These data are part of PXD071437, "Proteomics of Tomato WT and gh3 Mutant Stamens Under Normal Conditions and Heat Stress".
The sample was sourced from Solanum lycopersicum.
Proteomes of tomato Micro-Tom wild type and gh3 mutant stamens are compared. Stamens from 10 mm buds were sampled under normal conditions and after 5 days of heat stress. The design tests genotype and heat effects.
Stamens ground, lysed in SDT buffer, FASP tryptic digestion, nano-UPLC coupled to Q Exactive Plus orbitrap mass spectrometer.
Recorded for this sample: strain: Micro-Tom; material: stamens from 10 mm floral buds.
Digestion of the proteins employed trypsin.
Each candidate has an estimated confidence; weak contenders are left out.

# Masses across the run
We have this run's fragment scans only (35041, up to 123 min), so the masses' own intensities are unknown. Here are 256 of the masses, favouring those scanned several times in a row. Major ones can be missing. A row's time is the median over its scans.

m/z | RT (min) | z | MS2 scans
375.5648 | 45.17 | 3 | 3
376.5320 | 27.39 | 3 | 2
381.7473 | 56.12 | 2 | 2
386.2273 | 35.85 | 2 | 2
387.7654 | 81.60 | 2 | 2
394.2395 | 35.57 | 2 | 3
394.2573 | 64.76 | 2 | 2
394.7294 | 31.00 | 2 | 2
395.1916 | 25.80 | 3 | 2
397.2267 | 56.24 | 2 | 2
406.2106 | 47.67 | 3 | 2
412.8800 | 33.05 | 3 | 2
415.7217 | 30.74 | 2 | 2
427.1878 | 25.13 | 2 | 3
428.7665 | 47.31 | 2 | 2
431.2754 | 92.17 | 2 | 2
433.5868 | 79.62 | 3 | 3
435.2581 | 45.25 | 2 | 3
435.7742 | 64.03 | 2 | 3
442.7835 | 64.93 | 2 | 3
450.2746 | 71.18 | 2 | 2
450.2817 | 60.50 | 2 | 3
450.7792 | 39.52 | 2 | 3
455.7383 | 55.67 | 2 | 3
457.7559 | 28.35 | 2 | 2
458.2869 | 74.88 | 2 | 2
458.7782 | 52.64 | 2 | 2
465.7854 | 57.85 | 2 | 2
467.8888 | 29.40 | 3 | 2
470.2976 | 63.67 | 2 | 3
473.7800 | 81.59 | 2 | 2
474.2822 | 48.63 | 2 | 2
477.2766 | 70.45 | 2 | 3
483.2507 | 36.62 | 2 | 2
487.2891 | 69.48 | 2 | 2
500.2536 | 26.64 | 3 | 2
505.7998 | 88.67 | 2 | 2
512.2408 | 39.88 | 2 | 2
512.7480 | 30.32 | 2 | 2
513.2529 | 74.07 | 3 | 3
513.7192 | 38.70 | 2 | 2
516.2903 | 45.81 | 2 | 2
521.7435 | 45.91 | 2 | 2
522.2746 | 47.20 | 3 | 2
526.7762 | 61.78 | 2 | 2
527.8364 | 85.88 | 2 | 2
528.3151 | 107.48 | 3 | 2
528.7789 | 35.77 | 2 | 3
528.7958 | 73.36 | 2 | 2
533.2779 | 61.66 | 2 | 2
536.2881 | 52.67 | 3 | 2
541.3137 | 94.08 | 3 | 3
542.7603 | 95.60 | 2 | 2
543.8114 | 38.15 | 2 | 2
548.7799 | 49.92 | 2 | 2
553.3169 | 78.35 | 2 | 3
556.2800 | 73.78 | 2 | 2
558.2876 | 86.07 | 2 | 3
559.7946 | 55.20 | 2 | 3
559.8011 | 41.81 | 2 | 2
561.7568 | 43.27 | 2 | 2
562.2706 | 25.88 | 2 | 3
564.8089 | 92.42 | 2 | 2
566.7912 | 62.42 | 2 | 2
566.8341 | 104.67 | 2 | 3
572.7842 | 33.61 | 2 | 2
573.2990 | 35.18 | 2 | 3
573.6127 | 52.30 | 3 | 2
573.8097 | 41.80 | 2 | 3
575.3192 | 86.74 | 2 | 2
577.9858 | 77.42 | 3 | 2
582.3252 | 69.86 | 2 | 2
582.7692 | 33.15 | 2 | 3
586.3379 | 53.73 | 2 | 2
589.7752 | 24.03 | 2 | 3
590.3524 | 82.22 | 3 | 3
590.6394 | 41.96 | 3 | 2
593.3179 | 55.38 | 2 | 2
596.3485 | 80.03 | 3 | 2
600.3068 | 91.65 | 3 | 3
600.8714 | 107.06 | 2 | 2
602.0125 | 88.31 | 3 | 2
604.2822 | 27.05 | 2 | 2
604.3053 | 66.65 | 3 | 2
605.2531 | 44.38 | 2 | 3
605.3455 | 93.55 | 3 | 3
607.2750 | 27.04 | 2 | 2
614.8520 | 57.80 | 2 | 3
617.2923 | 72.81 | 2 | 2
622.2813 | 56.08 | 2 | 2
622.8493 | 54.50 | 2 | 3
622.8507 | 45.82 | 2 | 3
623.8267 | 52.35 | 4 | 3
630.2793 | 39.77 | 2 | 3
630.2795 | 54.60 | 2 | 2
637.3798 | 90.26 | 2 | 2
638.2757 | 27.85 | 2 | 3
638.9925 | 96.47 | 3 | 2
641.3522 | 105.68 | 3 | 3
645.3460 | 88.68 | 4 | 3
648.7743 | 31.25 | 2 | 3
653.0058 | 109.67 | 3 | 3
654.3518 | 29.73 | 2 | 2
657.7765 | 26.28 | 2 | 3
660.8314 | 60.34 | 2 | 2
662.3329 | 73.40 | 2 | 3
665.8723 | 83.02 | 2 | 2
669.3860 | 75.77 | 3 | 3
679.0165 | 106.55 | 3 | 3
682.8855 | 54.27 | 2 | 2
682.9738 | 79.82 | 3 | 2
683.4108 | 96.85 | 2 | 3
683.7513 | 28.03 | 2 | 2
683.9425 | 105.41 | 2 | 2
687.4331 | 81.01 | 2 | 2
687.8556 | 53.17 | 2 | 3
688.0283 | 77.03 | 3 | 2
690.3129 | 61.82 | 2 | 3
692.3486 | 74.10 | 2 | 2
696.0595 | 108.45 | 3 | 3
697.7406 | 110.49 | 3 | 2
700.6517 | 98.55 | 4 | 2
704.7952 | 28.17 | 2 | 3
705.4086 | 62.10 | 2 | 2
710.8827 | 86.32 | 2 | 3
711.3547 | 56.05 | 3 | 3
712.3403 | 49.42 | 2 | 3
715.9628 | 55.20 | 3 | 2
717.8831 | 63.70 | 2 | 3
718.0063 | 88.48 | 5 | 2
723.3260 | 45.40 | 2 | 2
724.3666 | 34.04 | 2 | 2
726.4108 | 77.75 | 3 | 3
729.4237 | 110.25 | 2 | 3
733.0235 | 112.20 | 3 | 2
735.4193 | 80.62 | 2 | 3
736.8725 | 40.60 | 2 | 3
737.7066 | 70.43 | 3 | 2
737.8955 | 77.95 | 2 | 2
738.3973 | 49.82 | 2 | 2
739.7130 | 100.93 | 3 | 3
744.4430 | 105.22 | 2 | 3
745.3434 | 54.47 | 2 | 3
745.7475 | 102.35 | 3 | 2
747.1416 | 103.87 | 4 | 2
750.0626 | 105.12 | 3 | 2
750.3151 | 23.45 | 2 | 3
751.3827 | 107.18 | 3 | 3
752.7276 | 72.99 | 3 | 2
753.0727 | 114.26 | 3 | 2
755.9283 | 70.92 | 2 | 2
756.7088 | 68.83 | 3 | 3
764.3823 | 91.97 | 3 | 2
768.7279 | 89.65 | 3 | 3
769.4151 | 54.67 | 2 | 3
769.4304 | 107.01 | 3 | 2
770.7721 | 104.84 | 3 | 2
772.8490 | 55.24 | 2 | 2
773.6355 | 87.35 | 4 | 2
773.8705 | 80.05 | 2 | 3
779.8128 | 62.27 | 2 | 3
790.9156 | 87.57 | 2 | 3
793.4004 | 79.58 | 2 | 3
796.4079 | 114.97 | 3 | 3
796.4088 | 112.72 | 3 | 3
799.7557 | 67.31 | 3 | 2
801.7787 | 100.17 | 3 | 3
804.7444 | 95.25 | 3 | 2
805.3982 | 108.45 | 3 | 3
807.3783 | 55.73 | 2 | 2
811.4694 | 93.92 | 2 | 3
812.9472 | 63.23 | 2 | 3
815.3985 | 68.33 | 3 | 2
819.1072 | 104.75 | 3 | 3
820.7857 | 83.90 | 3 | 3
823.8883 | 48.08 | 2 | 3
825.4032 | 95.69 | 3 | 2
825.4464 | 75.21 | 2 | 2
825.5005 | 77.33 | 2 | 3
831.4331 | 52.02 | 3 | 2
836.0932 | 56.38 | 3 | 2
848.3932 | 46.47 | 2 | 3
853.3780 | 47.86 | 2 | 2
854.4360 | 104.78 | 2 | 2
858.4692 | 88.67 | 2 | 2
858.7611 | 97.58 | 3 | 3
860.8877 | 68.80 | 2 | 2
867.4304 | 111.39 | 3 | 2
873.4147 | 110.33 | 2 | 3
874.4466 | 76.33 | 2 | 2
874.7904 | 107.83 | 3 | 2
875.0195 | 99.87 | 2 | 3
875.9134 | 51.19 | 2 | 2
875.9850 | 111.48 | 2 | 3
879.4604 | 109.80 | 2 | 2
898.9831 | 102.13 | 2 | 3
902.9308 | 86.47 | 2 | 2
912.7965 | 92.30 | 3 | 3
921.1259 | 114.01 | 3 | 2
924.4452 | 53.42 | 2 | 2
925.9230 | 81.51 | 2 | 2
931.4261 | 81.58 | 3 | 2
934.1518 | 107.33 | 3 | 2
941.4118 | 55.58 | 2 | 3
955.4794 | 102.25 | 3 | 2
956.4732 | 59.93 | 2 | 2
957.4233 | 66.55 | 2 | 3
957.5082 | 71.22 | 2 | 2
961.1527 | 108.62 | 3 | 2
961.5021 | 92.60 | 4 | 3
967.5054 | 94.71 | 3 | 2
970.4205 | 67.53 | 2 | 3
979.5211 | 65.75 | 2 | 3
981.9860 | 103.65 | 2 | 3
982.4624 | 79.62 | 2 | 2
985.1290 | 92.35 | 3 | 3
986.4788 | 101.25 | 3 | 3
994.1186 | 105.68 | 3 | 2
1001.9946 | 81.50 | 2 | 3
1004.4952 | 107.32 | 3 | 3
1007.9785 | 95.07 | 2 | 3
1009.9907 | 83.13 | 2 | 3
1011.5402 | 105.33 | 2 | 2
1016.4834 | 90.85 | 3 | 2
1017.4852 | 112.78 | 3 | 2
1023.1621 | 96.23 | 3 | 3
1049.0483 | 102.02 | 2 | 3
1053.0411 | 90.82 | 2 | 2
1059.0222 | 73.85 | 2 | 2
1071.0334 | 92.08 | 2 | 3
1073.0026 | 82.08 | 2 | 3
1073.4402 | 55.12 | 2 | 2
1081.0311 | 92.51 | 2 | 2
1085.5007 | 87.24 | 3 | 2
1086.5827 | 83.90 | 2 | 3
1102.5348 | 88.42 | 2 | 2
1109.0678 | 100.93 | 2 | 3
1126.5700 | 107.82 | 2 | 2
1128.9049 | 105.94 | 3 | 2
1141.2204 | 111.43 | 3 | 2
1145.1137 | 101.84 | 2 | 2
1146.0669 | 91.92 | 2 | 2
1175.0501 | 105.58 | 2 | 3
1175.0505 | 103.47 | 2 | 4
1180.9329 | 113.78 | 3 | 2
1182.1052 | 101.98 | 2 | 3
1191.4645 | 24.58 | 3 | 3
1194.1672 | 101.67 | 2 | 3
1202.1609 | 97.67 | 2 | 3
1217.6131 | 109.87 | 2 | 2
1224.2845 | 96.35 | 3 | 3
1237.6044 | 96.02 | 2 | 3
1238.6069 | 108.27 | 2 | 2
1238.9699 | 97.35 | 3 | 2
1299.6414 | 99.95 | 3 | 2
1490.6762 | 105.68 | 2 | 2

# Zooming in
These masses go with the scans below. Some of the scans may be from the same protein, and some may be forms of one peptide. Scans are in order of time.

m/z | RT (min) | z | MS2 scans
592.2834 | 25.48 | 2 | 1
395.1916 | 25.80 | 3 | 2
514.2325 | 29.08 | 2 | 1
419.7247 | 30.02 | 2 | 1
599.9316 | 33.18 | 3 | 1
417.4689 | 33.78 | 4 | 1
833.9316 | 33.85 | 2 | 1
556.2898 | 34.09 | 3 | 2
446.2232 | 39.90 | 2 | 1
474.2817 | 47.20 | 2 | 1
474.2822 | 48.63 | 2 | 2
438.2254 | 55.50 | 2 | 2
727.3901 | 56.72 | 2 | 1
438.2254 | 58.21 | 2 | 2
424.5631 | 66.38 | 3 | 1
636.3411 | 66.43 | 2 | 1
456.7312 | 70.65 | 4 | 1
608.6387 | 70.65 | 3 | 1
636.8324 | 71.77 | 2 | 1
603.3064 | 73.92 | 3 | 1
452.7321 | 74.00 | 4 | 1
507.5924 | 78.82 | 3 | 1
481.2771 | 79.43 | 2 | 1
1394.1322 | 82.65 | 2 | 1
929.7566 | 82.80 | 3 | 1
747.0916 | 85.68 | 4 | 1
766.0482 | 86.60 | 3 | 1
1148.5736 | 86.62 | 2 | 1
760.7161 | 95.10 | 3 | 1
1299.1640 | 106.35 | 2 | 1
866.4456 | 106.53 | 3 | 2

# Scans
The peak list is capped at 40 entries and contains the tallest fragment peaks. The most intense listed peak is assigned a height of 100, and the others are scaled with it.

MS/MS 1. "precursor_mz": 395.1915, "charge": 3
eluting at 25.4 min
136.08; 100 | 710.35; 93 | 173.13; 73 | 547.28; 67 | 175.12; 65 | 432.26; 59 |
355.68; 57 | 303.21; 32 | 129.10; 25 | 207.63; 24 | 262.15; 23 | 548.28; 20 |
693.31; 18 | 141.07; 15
Top candidate: EGSSLYDEKR
Posterior probability: 99%
Source protein: catechol oxidase (A0A3Q7HQM5)
Identified fragments: y1 +R 175.12; y2 +K 303.21; y3 +E 432.26; y4 +D 547.28; y5 +Y 710.35; y5^2 355.68; y3-H2O^2 207.63; y5-NH3 693.31; imm. Y 136.08

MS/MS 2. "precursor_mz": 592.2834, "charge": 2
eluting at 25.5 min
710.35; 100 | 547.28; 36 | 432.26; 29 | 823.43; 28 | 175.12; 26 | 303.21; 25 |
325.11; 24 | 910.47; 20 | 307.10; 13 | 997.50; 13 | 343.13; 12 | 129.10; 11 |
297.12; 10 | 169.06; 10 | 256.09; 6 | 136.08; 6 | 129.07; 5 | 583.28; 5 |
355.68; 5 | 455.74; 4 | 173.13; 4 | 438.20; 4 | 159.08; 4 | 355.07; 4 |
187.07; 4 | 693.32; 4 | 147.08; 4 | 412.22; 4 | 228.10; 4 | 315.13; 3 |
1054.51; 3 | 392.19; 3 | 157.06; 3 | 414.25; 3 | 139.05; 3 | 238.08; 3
The same neutral mass as scan 1, at another charge and at about the same time. The peaks in common include scan 1's y1, y2, y3, y4, y5 and y5^2.
Top candidate: EGSSLYDEKR
Posterior probability: 99%
Source protein: catechol oxidase (A0A3Q7HQM5)
Identified fragments: y1 +R 175.12; y2 +K 303.21; y3 +E 432.26; y4 +D 547.28; y5 +Y 710.35; y5^2 355.68; y6 +L 823.43; y6^2 412.22; y7 +S 910.47; y7^2 455.74; y8 +S 997.50; y9 +G 1054.51; b2 +EG 187.07; y3-H2O 414.25; y5-NH3 693.32; b2-H2O 169.06; b3-H2O 256.09; b4-H2O 343.13; a2 159.08; precursor-H2O^2 583.28; imm. Y 136.08

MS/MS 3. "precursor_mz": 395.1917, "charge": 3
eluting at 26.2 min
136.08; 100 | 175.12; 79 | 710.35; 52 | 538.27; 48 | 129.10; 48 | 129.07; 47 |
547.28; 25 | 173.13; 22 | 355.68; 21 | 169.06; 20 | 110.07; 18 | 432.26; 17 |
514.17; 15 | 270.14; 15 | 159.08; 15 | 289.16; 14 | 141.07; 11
Same precursor as scan 1. Recurring here: scan 1's y1, y3, y4, y5 and y5^2.
Top candidate: EGSSLYDEKR
Posterior probability: 90%
Source protein: catechol oxidase (A0A3Q7HQM5)
Identified fragments: y1 +R 175.12; y3 +EK 432.26; y4 +D 547.28; y5 +Y 710.35; y5^2 355.68; b2-H2O 169.06; a2 159.08; imm. Y 136.08

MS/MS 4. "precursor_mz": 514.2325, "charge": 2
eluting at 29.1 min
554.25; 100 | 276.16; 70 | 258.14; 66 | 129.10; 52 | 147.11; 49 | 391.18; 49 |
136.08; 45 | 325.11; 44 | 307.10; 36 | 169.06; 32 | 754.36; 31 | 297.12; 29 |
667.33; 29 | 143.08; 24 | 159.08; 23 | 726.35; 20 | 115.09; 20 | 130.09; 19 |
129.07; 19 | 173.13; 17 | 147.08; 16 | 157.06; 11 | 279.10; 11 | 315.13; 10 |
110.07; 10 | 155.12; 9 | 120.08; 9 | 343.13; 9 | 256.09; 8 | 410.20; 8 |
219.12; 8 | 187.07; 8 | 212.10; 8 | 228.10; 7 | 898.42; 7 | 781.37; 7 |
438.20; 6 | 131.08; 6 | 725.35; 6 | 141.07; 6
Relative to scan 2, this peptide measures about 156.10 Da lighter. Recurring here: that scan's b2. Shifted by that mass: that scan's y2 to 147.11 (y1 here), y3 to 276.16 (y2 here), y4 to 391.18 (y3 here), y5 to 554.25 (y4 here), y6 to 667.33 (y5 here).
Top candidate: EGSSLYDEK
Posterior probability: 99%
Source protein: catechol oxidase (A0A3Q7HQM5)
Identified fragments: y1 +K 147.11; y2 +E 276.16; y3 +D 391.18; y4 +Y 554.25; y5 +L 667.33; y6 +S 754.36; y8 +GS 898.42; b2 +EG 187.07; y1-H2O 129.10; y1-NH3 130.09; y2-H2O 258.14; b2-H2O 169.06; b3-H2O 256.09; b4-H2O 343.13; a2 159.08; YD internal 279.10; imm. Y 136.08

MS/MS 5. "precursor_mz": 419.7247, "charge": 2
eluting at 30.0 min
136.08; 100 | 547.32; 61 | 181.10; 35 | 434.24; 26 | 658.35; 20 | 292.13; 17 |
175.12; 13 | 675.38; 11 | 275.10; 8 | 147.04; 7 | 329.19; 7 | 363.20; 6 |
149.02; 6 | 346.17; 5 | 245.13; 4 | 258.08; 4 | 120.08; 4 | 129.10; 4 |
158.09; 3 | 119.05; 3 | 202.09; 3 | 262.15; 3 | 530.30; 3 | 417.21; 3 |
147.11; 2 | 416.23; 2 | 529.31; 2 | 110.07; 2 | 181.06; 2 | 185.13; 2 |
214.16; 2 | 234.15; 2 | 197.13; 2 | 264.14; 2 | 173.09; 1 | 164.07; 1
Top candidate: YQLATSR
Posterior probability: 99%
Source protein: catechol oxidase (A0A3Q7HQM5)
Identified fragments: y1 +R 175.12; y2 +S 262.15; y3 +T 363.20; y4 +A 434.24; y5 +L 547.32; y6 +Q 675.38; b2 +YQ 292.13; y1-NH3 158.09; y2-NH3 245.13; y3-NH3 346.17; y4-H2O 416.23; y4-NH3 417.21; y5-H2O 529.31; y6-NH3 658.35; y6-H2O^2 329.19; b2-NH3 275.10; a2 264.14; AT internal 173.09; LA internal 185.13; imm. Y 136.08

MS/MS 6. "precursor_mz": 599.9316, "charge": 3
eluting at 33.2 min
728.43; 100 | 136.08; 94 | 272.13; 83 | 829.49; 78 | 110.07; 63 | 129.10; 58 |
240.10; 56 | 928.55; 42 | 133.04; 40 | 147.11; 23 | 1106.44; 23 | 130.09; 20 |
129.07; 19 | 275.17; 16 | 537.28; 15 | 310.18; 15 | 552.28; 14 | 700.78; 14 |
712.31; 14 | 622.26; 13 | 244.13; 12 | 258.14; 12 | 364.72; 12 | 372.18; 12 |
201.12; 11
Top candidate: QQANIHC[+57.0215]AYC[+57.0215]NGAYK
Posterior probability: 90%
Source protein: catechol oxidase (A0A3Q7HQM5)
Identified fragments: y1 +K 147.11; y2 +Y 310.18; y5 +NGA 552.28; y6 +C[+57.0215] 712.31; y9 +C[+57.0215]AY 1106.44; y10^2 +H 622.26; y1-H2O 129.10; y1-NH3 130.09; b2-NH3 240.10; b5-H2O 537.28; b12-NH3^2 700.78; GA internal 129.07; imm. H 110.07; imm. C(cam) 133.04; imm. Y 136.08

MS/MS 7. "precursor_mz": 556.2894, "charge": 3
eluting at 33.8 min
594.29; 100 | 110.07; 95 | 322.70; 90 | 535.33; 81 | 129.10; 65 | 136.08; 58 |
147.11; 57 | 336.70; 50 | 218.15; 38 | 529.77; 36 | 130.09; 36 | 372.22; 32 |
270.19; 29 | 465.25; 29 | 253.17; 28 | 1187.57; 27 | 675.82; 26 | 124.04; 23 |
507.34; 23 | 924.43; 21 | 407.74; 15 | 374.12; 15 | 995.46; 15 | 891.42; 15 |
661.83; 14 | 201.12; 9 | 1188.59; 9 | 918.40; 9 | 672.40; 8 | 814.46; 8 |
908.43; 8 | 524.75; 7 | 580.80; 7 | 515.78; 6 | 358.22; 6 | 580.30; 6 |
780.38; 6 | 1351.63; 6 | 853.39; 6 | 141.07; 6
Top candidate: IRPPAHAADEEYVAK
Posterior probability: 99%
Source protein: catechol oxidase (A0A3Q7HQM5)
Identified fragments: y1 +K 147.11; y2 +A 218.15; y7 853.39; y8 +A 924.43; y9 +A 995.46; b2 +IR 270.19; b5 +PPA 535.33; b6 +H 672.40; b6^2 336.70; b7^2 +A 372.22; b8 +A 814.46; b8^2 407.74; b9^2 +D 465.25; b10^2 +E 529.77; b11 +E 1187.57; b11^2 594.29; b12^2 +Y 675.82; y1-H2O 129.10; y1-NH3 130.09; y2-NH3 201.12; b2-NH3 253.17; a5 507.34; DEE internal 374.12; imm. H 110.07; imm. Y 136.08

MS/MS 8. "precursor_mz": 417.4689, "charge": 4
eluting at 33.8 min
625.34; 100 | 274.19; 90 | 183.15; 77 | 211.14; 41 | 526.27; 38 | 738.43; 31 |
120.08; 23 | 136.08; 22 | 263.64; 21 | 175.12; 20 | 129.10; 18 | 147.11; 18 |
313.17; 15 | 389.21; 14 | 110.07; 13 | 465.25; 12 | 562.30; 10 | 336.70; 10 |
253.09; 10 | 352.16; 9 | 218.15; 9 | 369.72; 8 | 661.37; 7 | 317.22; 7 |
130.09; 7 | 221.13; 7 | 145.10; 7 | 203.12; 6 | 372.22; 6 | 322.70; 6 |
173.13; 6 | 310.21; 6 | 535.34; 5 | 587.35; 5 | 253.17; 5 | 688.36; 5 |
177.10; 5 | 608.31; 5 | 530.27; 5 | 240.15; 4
The same neutral mass as scan 7, at another charge and at about the same time. Shared peaks include that scan's b5, b6^2, b7^2, b9^2, y1 and y2.
Top candidate: IRPPAHAADEEYVAK
Posterior probability: 99%
Source protein: catechol oxidase (A0A3Q7HQM5)
Identified fragments: y1 +K 147.11; y2 +A 218.15; y3 +V 317.22; b5 535.34; b6^2 +H 336.70; b7^2 +A 372.22; b9^2 +AD 465.25; y1-H2O 129.10; y1-NH3 130.09; b2-NH3 253.17; b3-H2O^2 175.12; imm. H 110.07; imm. Y 136.08

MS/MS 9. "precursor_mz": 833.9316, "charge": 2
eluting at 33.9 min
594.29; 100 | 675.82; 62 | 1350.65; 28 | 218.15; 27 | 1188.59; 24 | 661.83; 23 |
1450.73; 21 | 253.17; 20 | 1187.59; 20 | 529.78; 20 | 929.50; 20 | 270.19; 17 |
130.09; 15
Same neutral mass as scan 7, at another charge and at about the same time. Recurring here: that scan's b2, b10^2, b11, b11^2, b12^2 and y2.
Top candidate: IRPPAHAADEEYVAK
Posterior probability: 90%
Source protein: catechol oxidase (A0A3Q7HQM5)
Identified fragments: y2 +AK 218.15; b2 +IR 270.19; b9 929.50; b10^2 +E 529.78; b11 +E 1187.59; b11^2 594.29; b12 +Y 1350.65; b12^2 675.82; y1-NH3 130.09; b2-NH3 253.17; b11 13C 1188.59

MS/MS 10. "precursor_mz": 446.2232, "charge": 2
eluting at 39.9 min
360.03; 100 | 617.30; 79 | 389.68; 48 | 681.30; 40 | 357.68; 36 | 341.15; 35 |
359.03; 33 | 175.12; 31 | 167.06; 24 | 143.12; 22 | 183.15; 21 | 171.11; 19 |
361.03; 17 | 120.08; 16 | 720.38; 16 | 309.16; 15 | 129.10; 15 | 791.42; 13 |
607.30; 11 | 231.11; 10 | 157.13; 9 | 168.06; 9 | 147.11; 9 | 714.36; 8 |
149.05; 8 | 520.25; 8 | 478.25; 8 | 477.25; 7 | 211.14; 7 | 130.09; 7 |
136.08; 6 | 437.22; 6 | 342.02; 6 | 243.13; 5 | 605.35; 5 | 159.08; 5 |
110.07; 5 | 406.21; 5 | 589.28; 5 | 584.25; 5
Top candidate: LPPM[+15.9949]FDR
Posterior probability: 50%
Could also be: IPPM[+15.9949]FDR (50%)
These differ only by I and L, which have the same mass.
Source protein: catechol oxidase (A0A3Q7HQM5)
Identified fragments for the first candidate: y1 +R 175.12; y3 +FD 437.22; y4 +M[+15.9949] 584.25; y5 +P 681.30; y5^2 341.15; y6^2 +P 389.68; b2 +LP 211.14; y4-CH4SO 520.25; y5-CH4SO 617.30; y5-CH4SO^2 309.16; y6-CH4SO 714.36; y6-CH4SO^2 357.68; a2 183.15; imm. F 120.08

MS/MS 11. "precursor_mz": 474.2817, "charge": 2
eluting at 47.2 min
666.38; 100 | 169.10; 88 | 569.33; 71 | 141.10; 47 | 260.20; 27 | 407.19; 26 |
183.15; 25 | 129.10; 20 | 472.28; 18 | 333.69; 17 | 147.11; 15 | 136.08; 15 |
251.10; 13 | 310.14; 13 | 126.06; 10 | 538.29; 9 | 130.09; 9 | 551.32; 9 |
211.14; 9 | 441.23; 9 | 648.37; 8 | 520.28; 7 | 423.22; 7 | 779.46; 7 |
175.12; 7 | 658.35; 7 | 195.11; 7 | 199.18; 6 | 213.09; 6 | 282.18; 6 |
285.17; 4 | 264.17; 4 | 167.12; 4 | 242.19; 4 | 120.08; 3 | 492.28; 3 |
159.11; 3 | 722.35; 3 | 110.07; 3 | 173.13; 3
Top candidate: APIPPPDLK
Posterior probability: 99%
Source protein: catechol oxidase (A0A3Q7HQM5)
Identified fragments: y1 +K 147.11; y2 +L 260.20; y4 +PD 472.28; y5 +P 569.33; y5^2 285.17; y6 +P 666.38; y6^2 333.69; y7 +I 779.46; b2 +AP 169.10; b3 +I 282.18; y1-H2O 129.10; y1-NH3 130.09; y2-H2O 242.19; y5-H2O 551.32; y6-H2O 648.37; b3-H2O 264.17; a2 141.10; PP-CO internal 167.12; PI-CO internal 183.15; PP internal 195.11; PI internal 211.14; PD internal 213.09; PPD internal 310.14; PPPD internal 407.19; PPDL internal 423.22; PPPDL internal 520.28

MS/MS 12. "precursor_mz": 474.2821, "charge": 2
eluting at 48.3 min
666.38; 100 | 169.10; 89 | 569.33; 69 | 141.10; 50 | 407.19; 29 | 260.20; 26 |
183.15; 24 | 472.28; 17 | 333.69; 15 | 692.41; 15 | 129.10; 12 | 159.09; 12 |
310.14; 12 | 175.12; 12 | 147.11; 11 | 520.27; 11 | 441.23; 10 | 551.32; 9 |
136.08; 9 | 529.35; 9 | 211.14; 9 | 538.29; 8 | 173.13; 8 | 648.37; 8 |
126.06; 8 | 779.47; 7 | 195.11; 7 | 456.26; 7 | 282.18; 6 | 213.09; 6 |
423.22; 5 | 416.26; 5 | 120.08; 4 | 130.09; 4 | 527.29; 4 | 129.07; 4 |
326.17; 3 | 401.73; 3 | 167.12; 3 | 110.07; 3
Same precursor as scan 11. Shared peaks include scan 11's b3, y1, y2, y4, y5, y6, y6^2 and y7.
Top candidate: APIPPPDLK
Posterior probability: 99%
Source protein: catechol oxidase (A0A3Q7HQM5)
Identified fragments: y1 +K 147.11; y2 +L 260.20; y4 +PD 472.28; y5 +P 569.33; y6 +P 666.38; y6^2 333.69; y7 +I 779.47; b2 +AP 169.10; b3 +I 282.18; y1-H2O 129.10; y1-NH3 130.09; y5-H2O 551.32; y6-H2O 648.37; a2 141.10; PP-CO internal 167.12; PI-CO internal 183.15; PP internal 195.11; PI internal 211.14; PD internal 213.09; PPD internal 310.14; PDL internal 326.17; PPPD internal 407.19; PPDL internal 423.22; PPPDL internal 520.27

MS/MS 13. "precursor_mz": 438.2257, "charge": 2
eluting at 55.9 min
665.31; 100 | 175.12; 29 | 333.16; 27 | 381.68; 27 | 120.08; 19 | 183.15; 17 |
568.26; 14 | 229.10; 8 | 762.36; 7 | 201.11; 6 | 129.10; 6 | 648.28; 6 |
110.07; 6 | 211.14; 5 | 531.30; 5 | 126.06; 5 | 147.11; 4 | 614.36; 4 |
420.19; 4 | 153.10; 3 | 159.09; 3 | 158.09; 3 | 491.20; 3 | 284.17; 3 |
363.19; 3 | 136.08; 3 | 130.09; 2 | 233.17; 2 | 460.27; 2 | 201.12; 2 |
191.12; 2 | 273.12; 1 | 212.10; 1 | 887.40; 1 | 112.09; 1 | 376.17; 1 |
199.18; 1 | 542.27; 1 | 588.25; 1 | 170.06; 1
Top candidate: LPPMFDR
Posterior probability: 50%
Could also be: IPPMFDR (50%)
These differ only by I and L, which have the same mass.
Source protein: catechol oxidase (A0A3Q7HQM5)
Identified fragments for the first candidate: y1 +R 175.12; y4 +MFD 568.26; y5 +P 665.31; y5^2 333.16; y6 +P 762.36; y6^2 381.68; b2 +LP 211.14; y1-NH3 158.09; y2-NH3 273.12; y3-NH3 420.19; y5-NH3 648.28; a2 183.15; PM-CO internal 201.11; PM internal 229.10; PMF internal 376.17; PMFD internal 491.20; PPMFD internal 588.25; imm. R-NH3 112.09; imm. F 120.08

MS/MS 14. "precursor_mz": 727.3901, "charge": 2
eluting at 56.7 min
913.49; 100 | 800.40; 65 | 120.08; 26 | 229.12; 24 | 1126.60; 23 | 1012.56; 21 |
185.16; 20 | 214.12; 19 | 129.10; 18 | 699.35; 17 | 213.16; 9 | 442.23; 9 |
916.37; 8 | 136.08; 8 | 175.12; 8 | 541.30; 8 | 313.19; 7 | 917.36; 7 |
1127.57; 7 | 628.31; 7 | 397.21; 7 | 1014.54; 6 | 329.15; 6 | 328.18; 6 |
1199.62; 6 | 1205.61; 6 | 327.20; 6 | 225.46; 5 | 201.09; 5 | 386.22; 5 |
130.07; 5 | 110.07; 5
Top candidate: LDVNVITANQGPGR
Posterior probability: 99%
Source protein: Rieske domain-containing protein (PTC52, A0A3Q7G300)
Identified fragments: y1 +R 175.12; y4 +GPG 386.22; y6 +NQ 628.31; y7 +A 699.35; y8 +T 800.40; y9 +I 913.49; y10 +V 1012.56; y11 +N 1126.60; b2 +LD 229.12; b3 +V 328.18; b4 +N 442.23; b5 +V 541.30; b12-NH3 1205.61; VI-CO internal 185.16; VI internal 213.16; VN internal 214.12; VNV internal 313.19; NVI internal 327.20; DVN internal 329.15

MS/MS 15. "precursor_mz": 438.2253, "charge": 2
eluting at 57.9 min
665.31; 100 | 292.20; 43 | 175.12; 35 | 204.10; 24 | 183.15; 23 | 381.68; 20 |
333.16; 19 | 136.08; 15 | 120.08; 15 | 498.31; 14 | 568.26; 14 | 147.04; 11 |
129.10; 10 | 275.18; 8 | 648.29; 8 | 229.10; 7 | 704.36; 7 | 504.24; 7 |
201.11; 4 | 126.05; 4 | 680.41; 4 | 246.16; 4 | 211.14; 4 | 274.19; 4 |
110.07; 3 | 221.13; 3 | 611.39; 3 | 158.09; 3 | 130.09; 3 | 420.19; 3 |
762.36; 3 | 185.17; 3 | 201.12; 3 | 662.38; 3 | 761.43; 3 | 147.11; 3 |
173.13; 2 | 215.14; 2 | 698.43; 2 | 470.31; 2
Top candidate: LPPMFDR
Posterior probability: 45%
Could also be: IPPMFDR (45%)
These differ only by I and L, which have the same mass.
Source protein: catechol oxidase (A0A3Q7HQM5)
Identified fragments for the first candidate: y1 +R 175.12; y4 +MFD 568.26; y5 +P 665.31; y5^2 333.16; y6 +P 762.36; y6^2 381.68; b2 +LP 211.14; y1-NH3 158.09; y3-NH3 420.19; y5-NH3 648.29; a2 183.15; PM-CO internal 201.11; PM internal 229.10; imm. F 120.08
Probable second peptide in the scan: RVLELSLEEAR/3 at m/z 438.92, with y2 246.16; b4 498.31; y4 504.24; b5 611.39; y6 704.36

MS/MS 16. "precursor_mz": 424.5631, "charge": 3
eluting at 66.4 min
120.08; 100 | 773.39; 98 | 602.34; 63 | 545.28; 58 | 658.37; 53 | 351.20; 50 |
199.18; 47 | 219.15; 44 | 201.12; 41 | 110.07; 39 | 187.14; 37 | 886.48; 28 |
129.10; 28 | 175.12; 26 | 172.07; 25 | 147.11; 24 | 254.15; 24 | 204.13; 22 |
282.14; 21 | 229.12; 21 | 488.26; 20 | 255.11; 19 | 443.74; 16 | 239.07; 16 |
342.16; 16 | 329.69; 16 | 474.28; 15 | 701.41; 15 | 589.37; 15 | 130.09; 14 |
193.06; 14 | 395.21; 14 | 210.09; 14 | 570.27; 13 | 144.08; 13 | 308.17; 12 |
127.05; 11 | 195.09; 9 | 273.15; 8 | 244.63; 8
Top candidate: NGTIIDLGHFGK
Posterior probability: 99%
Source protein: catechol oxidase (A0A3Q7HQM5)
Identified fragments: y1 +K 147.11; y2 +G 204.13; y3 +F 351.20; y4 +H 488.26; y4^2 244.63; y5 +G 545.28; y5^2 273.15; y6 +L 658.37; y6^2 329.69; y7 +D 773.39; y8 +I 886.48; y8^2 443.74; b2 +NG 172.07; y1-H2O 129.10; y1-NH3 130.09; b3-H2O 255.11; a2 144.08; GH internal 195.09; ID-CO internal 201.12; ID internal 229.12; LGH internal 308.17; GHF internal 342.16; imm. H 110.07; imm. F 120.08

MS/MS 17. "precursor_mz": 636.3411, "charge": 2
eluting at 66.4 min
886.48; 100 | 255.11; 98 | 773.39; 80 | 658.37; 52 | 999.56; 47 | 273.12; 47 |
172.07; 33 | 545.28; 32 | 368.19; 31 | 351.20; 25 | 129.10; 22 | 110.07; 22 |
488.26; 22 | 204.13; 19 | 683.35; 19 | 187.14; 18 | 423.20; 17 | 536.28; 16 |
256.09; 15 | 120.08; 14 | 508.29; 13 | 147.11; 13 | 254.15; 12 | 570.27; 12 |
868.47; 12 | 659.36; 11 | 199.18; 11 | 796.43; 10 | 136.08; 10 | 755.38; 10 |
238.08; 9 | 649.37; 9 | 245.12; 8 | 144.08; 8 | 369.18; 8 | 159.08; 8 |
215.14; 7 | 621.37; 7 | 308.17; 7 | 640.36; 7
Same neutral mass as scan 16, in a different charge state and at about the same time. Shared peaks include scan 16's y1, y2, y3, y4, y5, y6, y7 and y8.
Top candidate: NGTIIDLGHFGK
Posterior probability: 99%
Source protein: catechol oxidase (A0A3Q7HQM5)
Identified fragments: y1 +K 147.11; y2 +G 204.13; y3 +F 351.20; y4 +H 488.26; y5 +G 545.28; y6 +L 658.37; y7 +D 773.39; y8 +I 886.48; y9 +I 999.56; b2 +NG 172.07; b3 +T 273.12; y1-H2O 129.10; y7-H2O 755.38; y8-H2O 868.47; b3-H2O 255.11; b3-NH3 256.09; b4-H2O 368.19; b4-NH3 369.18; a2 144.08; a3 245.12; GT internal 159.08; TI-CO internal 187.14; TI internal 215.14; LGH internal 308.17; DLGH internal 423.20; imm. H 110.07; imm. F 120.08

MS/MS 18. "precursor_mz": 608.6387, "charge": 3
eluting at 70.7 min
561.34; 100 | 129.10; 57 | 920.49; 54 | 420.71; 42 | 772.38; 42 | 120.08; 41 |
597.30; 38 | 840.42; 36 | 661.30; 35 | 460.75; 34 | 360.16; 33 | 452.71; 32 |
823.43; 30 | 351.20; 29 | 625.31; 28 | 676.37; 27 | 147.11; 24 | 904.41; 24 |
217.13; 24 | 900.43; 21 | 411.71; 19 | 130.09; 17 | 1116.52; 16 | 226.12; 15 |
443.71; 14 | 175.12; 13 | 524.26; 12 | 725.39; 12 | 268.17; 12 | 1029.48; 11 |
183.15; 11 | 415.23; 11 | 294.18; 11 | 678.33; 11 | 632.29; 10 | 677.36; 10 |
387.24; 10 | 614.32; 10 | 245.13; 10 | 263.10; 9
Top candidate: M[+15.9949]RELDKDPFDPLGFK
Posterior probability: 99%
Source protein: catechol oxidase (A0A3Q7HQM5)
Identified fragments: y1 +K 147.11; y2 +F 294.18; y3 +G 351.20; y5 +PL 561.34; y6 +D 676.37; y7 +F 823.43; y8 +P 920.49; y8^2 460.75; b5 661.30; b7 +KD 904.41; b7^2 452.71; b10^2 +PFD 632.29; y1-H2O 129.10; y1-NH3 130.09; b5-CH4SO 597.30; b6-CH4SO 725.39; b7-CH4SO 840.42; b7-H2O^2 443.71; PF-CO internal 217.13; PF internal 245.13; FD internal 263.10; PLG internal 268.17; DPF internal 360.16; PLGF internal 415.23; imm. F 120.08
Probable second peptide in the scan: VSEQFTAMFR/2 at m/z 608.29, with y1 175.12; y4 524.26; y5 625.31; y6 772.38; y8 1029.48; y9 1116.52

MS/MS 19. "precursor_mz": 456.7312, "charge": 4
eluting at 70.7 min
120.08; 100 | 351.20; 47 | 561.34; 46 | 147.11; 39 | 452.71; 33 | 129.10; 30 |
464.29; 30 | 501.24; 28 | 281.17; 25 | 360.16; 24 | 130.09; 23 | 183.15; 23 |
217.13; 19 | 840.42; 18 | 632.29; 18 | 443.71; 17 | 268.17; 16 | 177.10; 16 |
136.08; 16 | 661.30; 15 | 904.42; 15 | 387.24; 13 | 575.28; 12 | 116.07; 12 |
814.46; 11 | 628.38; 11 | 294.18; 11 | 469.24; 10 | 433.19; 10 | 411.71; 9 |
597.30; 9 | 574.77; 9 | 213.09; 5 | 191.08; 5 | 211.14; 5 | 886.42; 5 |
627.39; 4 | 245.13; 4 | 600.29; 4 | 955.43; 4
The same neutral mass as scan 18, in a different charge state and at about the same time. The peaks in common include that scan's b5, b7, b7^2, b10^2, y1, y2, y3 and y5.
Top candidate: M[+15.9949]RELDKDPFDPLGFK
Posterior probability: 99%
Source protein: catechol oxidase (A0A3Q7HQM5)
Identified fragments: y1 +K 147.11; y2 +F 294.18; y3 +G 351.20; y4 +L 464.29; y5 +P 561.34; y5^2 281.17; b3 +M[+15.9949]RE 433.19; b5 +LD 661.30; b7 +KD 904.42; b7^2 452.71; b8^2 +P 501.24; b9^2 +F 574.77; b10^2 +D 632.29; y1-H2O 129.10; y1-NH3 130.09; b5-CH4SO 597.30; b7-CH4SO 840.42; b7-H2O 886.42; b7-H2O^2 443.71; PL-CO internal 183.15; PL internal 211.14; DP internal 213.09; PF-CO internal 217.13; PF internal 245.13; PLG internal 268.17; DPF internal 360.16; imm. F 120.08; b9^2 13C 575.28

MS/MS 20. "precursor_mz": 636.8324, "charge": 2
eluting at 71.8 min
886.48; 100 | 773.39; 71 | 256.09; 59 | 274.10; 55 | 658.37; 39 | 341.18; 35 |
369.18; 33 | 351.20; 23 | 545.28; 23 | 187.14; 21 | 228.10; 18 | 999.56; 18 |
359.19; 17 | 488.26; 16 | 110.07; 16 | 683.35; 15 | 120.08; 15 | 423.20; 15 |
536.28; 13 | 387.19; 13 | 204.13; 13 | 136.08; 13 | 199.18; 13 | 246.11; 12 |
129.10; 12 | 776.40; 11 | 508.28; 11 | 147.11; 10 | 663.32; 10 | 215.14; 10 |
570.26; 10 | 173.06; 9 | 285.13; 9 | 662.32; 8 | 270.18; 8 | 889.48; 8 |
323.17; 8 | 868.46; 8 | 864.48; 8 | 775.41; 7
Relative to scan 17, this peptide measures about 0.98 Da heavier. Recurring here: scan 17's y2, y3, y4, y5, y6, y7, y8 and y9. Shifted by that mass: scan 17's b2 to 173.06, b3 to 274.10.
Top candidate: N[+0.9840]GTIIDLGHFGK
Posterior probability: 98%
Source protein: catechol oxidase (A0A3Q7HQM5)
Identified fragments: y1 +K 147.11; y2 +G 204.13; y3 +F 351.20; y4 +H 488.26; y5 +G 545.28; y6 +L 658.37; y7 +D 773.39; y8 +I 886.48; y9 +I 999.56; b2 +N[+0.9840]G 173.06; b3 +T 274.10; b4 +I 387.19; y1-H2O 129.10; y8-H2O 868.46; b3-H2O 256.09; b4-H2O 369.18; a3 246.11; a4 359.19; TI-CO internal 187.14; TI internal 215.14; HF internal 285.13; DLGH internal 423.20; imm. H 110.07; imm. F 120.08

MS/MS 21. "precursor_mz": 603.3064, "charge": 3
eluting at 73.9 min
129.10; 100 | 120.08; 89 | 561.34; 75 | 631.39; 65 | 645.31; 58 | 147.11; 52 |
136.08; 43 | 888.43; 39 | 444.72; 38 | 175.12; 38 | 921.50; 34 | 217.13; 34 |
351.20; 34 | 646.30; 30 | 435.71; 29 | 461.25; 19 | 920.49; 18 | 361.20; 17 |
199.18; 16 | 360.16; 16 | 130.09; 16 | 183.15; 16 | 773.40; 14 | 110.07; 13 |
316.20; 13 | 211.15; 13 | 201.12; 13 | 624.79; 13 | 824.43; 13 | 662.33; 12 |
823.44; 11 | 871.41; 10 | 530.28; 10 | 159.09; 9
Against scan 18, this peptide measures about 16.00 Da lighter. The peaks in common include that scan's y1, y3, y5, y7 and y8. Shifted by that mass, divided by the ion's charge: scan 18's b5 to 645.31, b7 to 888.43, b7^2 to 444.72.
Top candidate: MRELDKDPFDPLGFK
Posterior probability: 99%
Source protein: catechol oxidase (A0A3Q7HQM5)
Identified fragments: y1 +K 147.11; y3 +GF 351.20; y5 +PL 561.34; y7 +FD 823.44; y8 +P 920.49; b4 530.28; b5 +D 645.31; b6 +K 773.40; b7 +D 888.43; b7^2 444.72; y1-H2O 129.10; y1-NH3 130.09; b7-NH3 871.41; b7-H2O^2 435.71; PL-CO internal 183.15; PL internal 211.15; DPF internal 360.16; imm. F 120.08

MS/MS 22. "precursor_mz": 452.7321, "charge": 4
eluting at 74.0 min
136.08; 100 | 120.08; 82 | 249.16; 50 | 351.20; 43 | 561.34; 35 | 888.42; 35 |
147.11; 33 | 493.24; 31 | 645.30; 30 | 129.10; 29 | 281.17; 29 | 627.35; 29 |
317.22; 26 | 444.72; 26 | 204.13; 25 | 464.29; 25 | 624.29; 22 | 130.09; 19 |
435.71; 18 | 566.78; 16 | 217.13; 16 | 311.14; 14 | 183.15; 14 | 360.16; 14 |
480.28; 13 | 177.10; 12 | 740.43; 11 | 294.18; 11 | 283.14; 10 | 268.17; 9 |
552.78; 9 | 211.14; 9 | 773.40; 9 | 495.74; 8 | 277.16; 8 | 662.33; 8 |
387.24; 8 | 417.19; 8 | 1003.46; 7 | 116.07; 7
Same neutral mass as scan 21, in a different charge state and at about the same time. The peaks in common include scan 21's b5, b6, b7, b7^2, y1, y3 and y5.
Top candidate: MRELDKDPFDPLGFK
Posterior probability: 99%
Source protein: catechol oxidase (A0A3Q7HQM5)
Identified fragments: y1 +K 147.11; y2 +F 294.18; y3 +G 351.20; y4 +L 464.29; y5 +P 561.34; y5^2 281.17; b3 +MRE 417.19; b5 +LD 645.30; b6 +K 773.40; b7 +D 888.42; b7^2 444.72; b8^2 +P 493.24; b9^2 +F 566.78; b10^2 +D 624.29; y1-H2O 129.10; y1-NH3 130.09; y2-NH3 277.16; b7-H2O^2 435.71; PL-CO internal 183.15; PL internal 211.14; PLG internal 268.17; DPF internal 360.16; imm. F 120.08

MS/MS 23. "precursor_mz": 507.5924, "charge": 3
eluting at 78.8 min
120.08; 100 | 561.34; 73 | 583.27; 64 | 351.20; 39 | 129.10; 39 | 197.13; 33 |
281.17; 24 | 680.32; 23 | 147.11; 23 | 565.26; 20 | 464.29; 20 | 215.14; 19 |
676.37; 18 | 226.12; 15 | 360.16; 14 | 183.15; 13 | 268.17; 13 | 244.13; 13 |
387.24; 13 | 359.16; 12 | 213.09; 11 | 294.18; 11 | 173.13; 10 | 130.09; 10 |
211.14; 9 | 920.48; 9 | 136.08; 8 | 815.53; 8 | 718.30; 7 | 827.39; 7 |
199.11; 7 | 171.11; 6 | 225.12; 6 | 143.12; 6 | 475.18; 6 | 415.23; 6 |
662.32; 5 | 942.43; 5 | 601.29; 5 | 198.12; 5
Compared with scan 21, the neutral mass is about 287.14 Da lighter. Shared peaks include that scan's y1, y3, y5 and y8. Moved by the same mass: scan 21's b7 to 601.29 (b5 here).
Top candidate: ELDKDPFDPLGFK
Posterior probability: 99%
Source protein: catechol oxidase (A0A3Q7HQM5)
Identified fragments: y1 +K 147.11; y2 +F 294.18; y3 +G 351.20; y4 +L 464.29; y5 +P 561.34; y5^2 281.17; y6 +D 676.37; y8 +PF 920.48; b5 601.29; y1-H2O 129.10; y1-NH3 130.09; b2-H2O 225.12; b5-H2O 583.27; b6-H2O 680.32; b7-H2O 827.39; a2 215.14; LG-CO internal 143.12; LG internal 171.11; PL-CO internal 183.15; PL internal 211.14; DP internal 213.09; DK internal 244.13; PLG internal 268.17; DKD internal 359.16; DPF internal 360.16; PLGF internal 415.23; DPFD internal 475.18; imm. F 120.08

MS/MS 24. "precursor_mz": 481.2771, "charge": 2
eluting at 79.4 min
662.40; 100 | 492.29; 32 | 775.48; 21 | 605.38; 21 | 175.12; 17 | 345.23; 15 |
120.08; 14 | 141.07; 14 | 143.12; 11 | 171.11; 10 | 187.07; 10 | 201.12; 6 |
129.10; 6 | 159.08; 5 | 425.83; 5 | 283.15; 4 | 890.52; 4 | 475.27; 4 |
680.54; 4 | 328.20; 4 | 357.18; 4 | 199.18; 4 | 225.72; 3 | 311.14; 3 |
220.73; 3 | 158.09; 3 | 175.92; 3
Top candidate: LNELFAVR
Posterior probability: 80%
Identified fragments: y1 +R 175.12; y3 +AV 345.23; y4 +F 492.29; y5 +L 605.38; b3 +LNE 357.18; y1-NH3 158.09; y3-NH3 328.20; y4-NH3 475.27; imm. F 120.08

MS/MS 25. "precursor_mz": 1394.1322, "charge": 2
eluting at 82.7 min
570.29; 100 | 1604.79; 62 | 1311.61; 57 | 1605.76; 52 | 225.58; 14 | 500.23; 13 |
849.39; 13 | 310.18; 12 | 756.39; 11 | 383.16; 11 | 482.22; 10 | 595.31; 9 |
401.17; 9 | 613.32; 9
Top candidate: EGVDVIYSC[+57.0215]C[+57.0215]PPVPDDIDSVPYYK
Posterior probability: 90%
Source protein: catechol oxidase (A0A3Q7HQM5)
Identified fragments: y2 +YK 310.18; y4 +PY 570.29; y6 +SV 756.39; y11 1311.61; y14 +PPV 1604.79; b4 401.17; b5 +V 500.23; b6 +I 613.32; b4-H2O 383.16; b5-H2O 482.22; b6-H2O 595.31

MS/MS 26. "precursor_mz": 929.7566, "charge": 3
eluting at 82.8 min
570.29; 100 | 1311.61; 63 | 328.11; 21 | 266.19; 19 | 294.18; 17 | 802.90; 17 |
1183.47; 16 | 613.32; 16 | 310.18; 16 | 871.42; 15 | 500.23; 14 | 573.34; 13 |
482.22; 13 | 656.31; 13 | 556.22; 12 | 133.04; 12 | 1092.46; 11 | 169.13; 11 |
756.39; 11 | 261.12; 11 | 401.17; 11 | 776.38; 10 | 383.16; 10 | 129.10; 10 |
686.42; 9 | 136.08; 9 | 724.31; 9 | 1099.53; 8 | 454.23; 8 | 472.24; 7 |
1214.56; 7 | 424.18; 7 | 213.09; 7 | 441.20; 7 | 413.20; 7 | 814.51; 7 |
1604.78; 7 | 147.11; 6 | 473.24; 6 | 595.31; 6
Same neutral mass as scan 25, at another charge and at about the same time. The peaks in common include that scan's b4, b5, b6, y2, y4, y6, y11 and y14.
Top candidate: EGVDVIYSC[+57.0215]C[+57.0215]PPVPDDIDSVPYYK
Posterior probability: 99%
Source protein: catechol oxidase (A0A3Q7HQM5)
Identified fragments: y1 +K 147.11; y2 +Y 310.18; y3 +Y 473.24; y4 +P 570.29; y6 +SV 756.39; y7 +D 871.42; y9 +DI 1099.53; y10 +D 1214.56; y11 +P 1311.61; y11^2 656.31; y14 +PPV 1604.78; y14^2 802.90; b4 401.17; b5 +V 500.23; b6 +I 613.32; b7 +Y 776.38; b10 +SC[+57.0215]C[+57.0215] 1183.47; y1-H2O 129.10; b4-H2O 383.16; b5-H2O 482.22; b6-H2O 595.31; a5 472.24; PD internal 213.09; PY internal 261.12; PPV internal 294.18; PDD internal 328.11; PDDI internal 441.20; PDDID internal 556.22; imm. C(cam) 133.04; imm. Y 136.08

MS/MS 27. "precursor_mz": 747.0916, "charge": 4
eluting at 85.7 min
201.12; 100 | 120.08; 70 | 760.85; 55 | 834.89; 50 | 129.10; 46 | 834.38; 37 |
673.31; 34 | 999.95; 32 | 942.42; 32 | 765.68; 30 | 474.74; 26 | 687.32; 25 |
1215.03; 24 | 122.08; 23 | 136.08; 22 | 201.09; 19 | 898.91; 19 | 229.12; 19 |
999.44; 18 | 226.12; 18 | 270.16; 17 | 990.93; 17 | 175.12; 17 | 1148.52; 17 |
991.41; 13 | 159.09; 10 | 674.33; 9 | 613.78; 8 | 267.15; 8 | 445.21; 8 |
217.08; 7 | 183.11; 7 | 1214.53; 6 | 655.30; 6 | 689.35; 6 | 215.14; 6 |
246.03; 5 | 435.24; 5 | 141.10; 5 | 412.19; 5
Top candidate: DLTDKDWLNSEFFFYDENRNPYR picked at isotope +1
Posterior probability: 95%
Source protein: catechol oxidase (A0A3Q7HQM5)
Identified fragments: y1 +R 175.12; y3 +PY 435.24; y7^2 474.74; y9^2 +YD 613.78; y10^2 +F 687.32; y11^2 +F 760.85; y12^2 +F 834.38; y13^2 +E 898.91; y14^2 +S 942.42; y15^2 +N 999.44; b2 +DL 229.12; y15-NH3^2 990.93; a2 201.12; LT internal 215.14; TD internal 217.08; imm. F 120.08; imm. Y 136.08; imm. W 159.09; y12^2 13C 834.89; y15^2 13C 999.95

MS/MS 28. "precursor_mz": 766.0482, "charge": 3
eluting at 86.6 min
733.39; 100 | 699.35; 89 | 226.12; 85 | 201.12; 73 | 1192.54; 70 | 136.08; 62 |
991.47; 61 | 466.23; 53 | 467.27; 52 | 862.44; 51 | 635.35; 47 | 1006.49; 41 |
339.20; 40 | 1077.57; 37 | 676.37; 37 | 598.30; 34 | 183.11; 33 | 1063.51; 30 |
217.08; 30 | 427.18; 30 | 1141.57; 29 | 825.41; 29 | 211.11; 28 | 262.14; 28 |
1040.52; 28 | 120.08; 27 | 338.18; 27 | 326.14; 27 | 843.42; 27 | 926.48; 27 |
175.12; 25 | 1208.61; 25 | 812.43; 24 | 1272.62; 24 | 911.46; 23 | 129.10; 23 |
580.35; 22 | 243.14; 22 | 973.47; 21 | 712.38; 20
Top candidate: EVDTPQLQIMTNNLTLM[+15.9949]YR
Posterior probability: 95%
Source protein: catechol oxidase (A0A3Q7HQM5)
Identified fragments: y1 +R 175.12; y2 +Y 338.18; y4 +LM[+15.9949] 598.30; y5 +T 699.35; y6 +L 812.43; y7 +N 926.48; y8 +N 1040.52; y9 +T 1141.57; y10 +M 1272.62; b8 911.46; y5-CH4SO 635.35; y9-CH4SO 1077.57; y10-CH4SO 1208.61; b2-H2O 211.11; b3-H2O 326.14; b4-H2O 427.18; a2 201.12; PQL internal 339.20; PQLQ internal 467.27; PQLQI internal 580.35; imm. Y 136.08

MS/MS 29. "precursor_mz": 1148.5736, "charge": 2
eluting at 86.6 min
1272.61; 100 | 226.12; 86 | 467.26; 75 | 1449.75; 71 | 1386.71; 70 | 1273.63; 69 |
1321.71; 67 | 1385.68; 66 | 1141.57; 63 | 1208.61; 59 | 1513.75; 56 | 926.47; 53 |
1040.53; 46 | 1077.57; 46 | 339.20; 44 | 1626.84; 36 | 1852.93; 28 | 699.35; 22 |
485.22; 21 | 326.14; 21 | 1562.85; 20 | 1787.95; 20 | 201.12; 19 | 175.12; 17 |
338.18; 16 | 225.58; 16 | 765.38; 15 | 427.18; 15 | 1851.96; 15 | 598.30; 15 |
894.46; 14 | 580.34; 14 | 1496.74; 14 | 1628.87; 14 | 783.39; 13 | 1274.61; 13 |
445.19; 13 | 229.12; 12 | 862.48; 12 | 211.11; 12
The same neutral mass as scan 28, at another charge and at about the same time. Recurring here: that scan's y1, y2, y4, y5, y7, y8, y9 and y10.
Top candidate: EVDTPQLQIMTNNLTLM[+15.9949]YR
Posterior probability: 99%
Source protein: catechol oxidase (A0A3Q7HQM5)
Identified fragments: y1 +R 175.12; y2 +Y 338.18; y3 +M[+15.9949] 485.22; y4 +L 598.30; y5 +T 699.35; y7 +NL 926.47; y8 +N 1040.53; y9 +T 1141.57; y10 +M 1272.61; y11 +I 1385.68; y12 +Q 1513.75; y13 +L 1626.84; y15 +PQ 1851.96; b2 +EV 229.12; b4 +DT 445.19; b7 +PQL 783.39; y7-CH4SO 862.48; y9-CH4SO 1077.57; y10-CH4SO 1208.61; y12-CH4SO 1449.75; y15-CH4SO 1787.95; b2-H2O 211.11; b3-H2O 326.14; b4-H2O 427.18; b7-H2O 765.38; a2 201.12; PQ internal 226.12; PQL internal 339.20; PQLQ internal 467.26; PQLQI internal 580.34

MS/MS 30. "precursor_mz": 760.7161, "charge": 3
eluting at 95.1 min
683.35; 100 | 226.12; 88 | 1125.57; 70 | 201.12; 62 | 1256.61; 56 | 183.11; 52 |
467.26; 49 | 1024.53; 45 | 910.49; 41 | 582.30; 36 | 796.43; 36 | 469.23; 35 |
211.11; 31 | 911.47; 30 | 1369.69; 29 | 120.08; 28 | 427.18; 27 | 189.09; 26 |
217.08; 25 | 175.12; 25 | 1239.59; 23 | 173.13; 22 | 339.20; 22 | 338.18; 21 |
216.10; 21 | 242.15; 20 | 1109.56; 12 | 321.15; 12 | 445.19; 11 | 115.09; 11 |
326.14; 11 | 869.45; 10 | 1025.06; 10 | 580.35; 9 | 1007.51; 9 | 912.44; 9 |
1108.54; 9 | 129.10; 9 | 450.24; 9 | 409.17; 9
Against scan 28, this peptide measures about 16.00 Da lighter. Shared peaks include that scan's y1 and y2. Shifted by that mass: scan 28's y4 to 582.30, y5 to 683.35, y6 to 796.43, y7 to 910.49, y9 to 1125.57.
Top candidate: EVDTPQLQIMTNNLTLMYR
Posterior probability: 98%
Source protein: catechol oxidase (A0A3Q7HQM5)
Identified fragments: y1 +R 175.12; y2 +Y 338.18; y3 +M 469.23; y4 +L 582.30; y5 +T 683.35; y6 +L 796.43; y7 +N 910.49; y9 +TN 1125.57; y11 +IM 1369.69; b4 445.19; b9 1024.53; b11 +MT 1256.61; y2-NH3 321.15; y9-NH3 1108.54; b2-H2O 211.11; b3-H2O 326.14; b4-H2O 427.18; b9-NH3 1007.51; b11-NH3 1239.59; a2 201.12; DT-CO internal 189.09; TN internal 216.10; DT internal 217.08; PQ internal 226.12; QL internal 242.15; PQL internal 339.20; PQLQ internal 467.26; PQLQI internal 580.35

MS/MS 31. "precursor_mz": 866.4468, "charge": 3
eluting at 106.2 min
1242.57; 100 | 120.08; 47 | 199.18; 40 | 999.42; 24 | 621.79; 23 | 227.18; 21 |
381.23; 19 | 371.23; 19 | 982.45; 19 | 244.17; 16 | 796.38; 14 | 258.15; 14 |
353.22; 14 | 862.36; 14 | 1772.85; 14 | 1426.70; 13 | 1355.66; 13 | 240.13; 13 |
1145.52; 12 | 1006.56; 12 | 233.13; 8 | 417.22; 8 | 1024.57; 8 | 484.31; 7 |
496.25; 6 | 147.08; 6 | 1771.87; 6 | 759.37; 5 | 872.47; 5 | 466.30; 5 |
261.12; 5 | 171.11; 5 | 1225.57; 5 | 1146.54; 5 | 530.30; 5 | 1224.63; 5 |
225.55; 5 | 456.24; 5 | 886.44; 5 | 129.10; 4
Top candidate: ILGSLINDPTFALPYWNWDHPK
Posterior probability: 99%
Source protein: catechol oxidase (A0A3Q7HQM5)
Identified fragments: y2 +PK 244.17; y3 +H 381.23; y4 +D 496.25; y6 +NW 796.38; y7 +W 982.45; y8 +Y 1145.52; y9 +P 1242.57; y9^2 621.79; y10 +L 1355.66; y11 +A 1426.70; y14 +PTF 1771.87; y14^2 886.44; b2 +IL 227.18; b4 +GS 371.23; b5 +L 484.31; b10 1024.57; y1-H2O 129.10; b4-H2O 353.22; b5-H2O 466.30; b10-H2O 1006.56; a2 199.18; LG internal 171.11; PY-CO internal 233.13; LGS-H2O internal 240.13; LGS internal 258.15; PY internal 261.12; PTFA internal 417.22; LIND internal 456.24; PTFAL internal 530.30; imm. F 120.08

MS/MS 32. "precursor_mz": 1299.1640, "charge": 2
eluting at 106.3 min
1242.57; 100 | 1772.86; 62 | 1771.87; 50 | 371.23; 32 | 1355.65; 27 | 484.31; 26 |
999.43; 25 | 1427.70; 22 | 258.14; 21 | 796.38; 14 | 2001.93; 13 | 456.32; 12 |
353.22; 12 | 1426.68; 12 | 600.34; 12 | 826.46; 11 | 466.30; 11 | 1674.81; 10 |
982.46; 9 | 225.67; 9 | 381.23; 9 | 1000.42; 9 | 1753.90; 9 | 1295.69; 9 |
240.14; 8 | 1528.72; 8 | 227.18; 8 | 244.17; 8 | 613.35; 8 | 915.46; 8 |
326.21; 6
The same neutral mass as scan 31, at another charge and at about the same time. Recurring here: that scan's y2, y3, y6, y7, y9, y10, y11 and y14.
Top candidate: ILGSLINDPTFALPYWNWDHPK
Posterior probability: 99%
Source protein: catechol oxidase (A0A3Q7HQM5)
Identified fragments: y2 +PK 244.17; y3 +H 381.23; y6 +NWD 796.38; y7 +W 982.46; y9 +PY 1242.57; y10 +L 1355.65; y11 +A 1426.68; y13 +TF 1674.81; y14 +P 1771.87; b2 +IL 227.18; b4 +GS 371.23; b5 +L 484.31; b8 +IND 826.46; b4-H2O 353.22; b5-H2O 466.30; a5 456.32; LGS-H2O internal 240.14; LGS internal 258.14; y14 13C 1772.86

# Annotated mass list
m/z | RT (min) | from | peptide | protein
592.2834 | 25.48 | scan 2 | EGSSLYDEKR | catechol oxidase (A0A3Q7HQM5)
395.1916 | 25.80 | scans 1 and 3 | EGSSLYDEKR | catechol oxidase (A0A3Q7HQM5)
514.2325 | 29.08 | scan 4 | EGSSLYDEK | catechol oxidase (A0A3Q7HQM5)
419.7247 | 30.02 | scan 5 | YQLATSR | catechol oxidase (A0A3Q7HQM5)
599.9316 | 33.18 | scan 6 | QQANIHC[+57.0215]AYC[+57.0215]NGAYK | catechol oxidase (A0A3Q7HQM5)
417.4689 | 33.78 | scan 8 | IRPPAHAADEEYVAK | catechol oxidase (A0A3Q7HQM5)
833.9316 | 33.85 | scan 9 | IRPPAHAADEEYVAK | catechol oxidase (A0A3Q7HQM5)
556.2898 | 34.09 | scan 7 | IRPPAHAADEEYVAK | catechol oxidase (A0A3Q7HQM5)
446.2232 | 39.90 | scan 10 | LPPM[+15.9949]FDR (I or L uncertain) | catechol oxidase (A0A3Q7HQM5)
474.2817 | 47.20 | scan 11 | APIPPPDLK | catechol oxidase (A0A3Q7HQM5)
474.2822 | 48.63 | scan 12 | APIPPPDLK | catechol oxidase (A0A3Q7HQM5)
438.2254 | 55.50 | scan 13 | LPPMFDR (I or L uncertain) | catechol oxidase (A0A3Q7HQM5)
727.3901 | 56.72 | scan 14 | LDVNVITANQGPGR | PTC52
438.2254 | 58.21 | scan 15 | LPPMFDR (I or L uncertain) | catechol oxidase (A0A3Q7HQM5)
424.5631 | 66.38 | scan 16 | NGTIIDLGHFGK | catechol oxidase (A0A3Q7HQM5)
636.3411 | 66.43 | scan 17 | NGTIIDLGHFGK | catechol oxidase (A0A3Q7HQM5)
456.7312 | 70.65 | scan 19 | M[+15.9949]RELDKDPFDPLGFK | catechol oxidase (A0A3Q7HQM5)
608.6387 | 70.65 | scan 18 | M[+15.9949]RELDKDPFDPLGFK | catechol oxidase (A0A3Q7HQM5)
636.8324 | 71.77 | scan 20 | N[+0.9840]GTIIDLGHFGK | catechol oxidase (A0A3Q7HQM5)
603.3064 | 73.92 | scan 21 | MRELDKDPFDPLGFK | catechol oxidase (A0A3Q7HQM5)
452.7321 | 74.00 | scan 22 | MRELDKDPFDPLGFK | catechol oxidase (A0A3Q7HQM5)
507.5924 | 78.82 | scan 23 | ELDKDPFDPLGFK | catechol oxidase (A0A3Q7HQM5)
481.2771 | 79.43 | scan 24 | LNELFAVR (uncertain) | -
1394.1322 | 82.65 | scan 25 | EGVDVIYSC[+57.0215]C[+57.0215]PPVPDDIDSVPYYK | catechol oxidase (A0A3Q7HQM5)
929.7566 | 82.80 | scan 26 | EGVDVIYSC[+57.0215]C[+57.0215]PPVPDDIDSVPYYK | catechol oxidase (A0A3Q7HQM5)
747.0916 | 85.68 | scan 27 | DLTDKDWLNSEFFFYDENRNPYR picked at isotope +1 | catechol oxidase (A0A3Q7HQM5)
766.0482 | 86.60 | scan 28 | EVDTPQLQIMTNNLTLM[+15.9949]YR | catechol oxidase (A0A3Q7HQM5)
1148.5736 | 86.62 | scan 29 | EVDTPQLQIMTNNLTLM[+15.9949]YR | catechol oxidase (A0A3Q7HQM5)
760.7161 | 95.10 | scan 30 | EVDTPQLQIMTNNLTLMYR | catechol oxidase (A0A3Q7HQM5)
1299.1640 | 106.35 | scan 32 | ILGSLINDPTFALPYWNWDHPK | catechol oxidase (A0A3Q7HQM5)
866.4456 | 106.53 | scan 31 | ILGSLINDPTFALPYWNWDHPK | catechol oxidase (A0A3Q7HQM5)

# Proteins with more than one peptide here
- Scans 1, 2, 3, 4, 5, 6, 7, 8, 9, 10, 11, 12, 13, 15, 16, 17, 18, 19, 20, 21, 22, 23, 25, 26, 27, 28, 29, 30, 31 and 32: 14 peptides of catechol oxidase (A0A3Q7HQM5). These scans cover residues 88-96, 105-128, 137-188, 216-237, 241-257, 263-293 and 382-404 of its 1121 residues.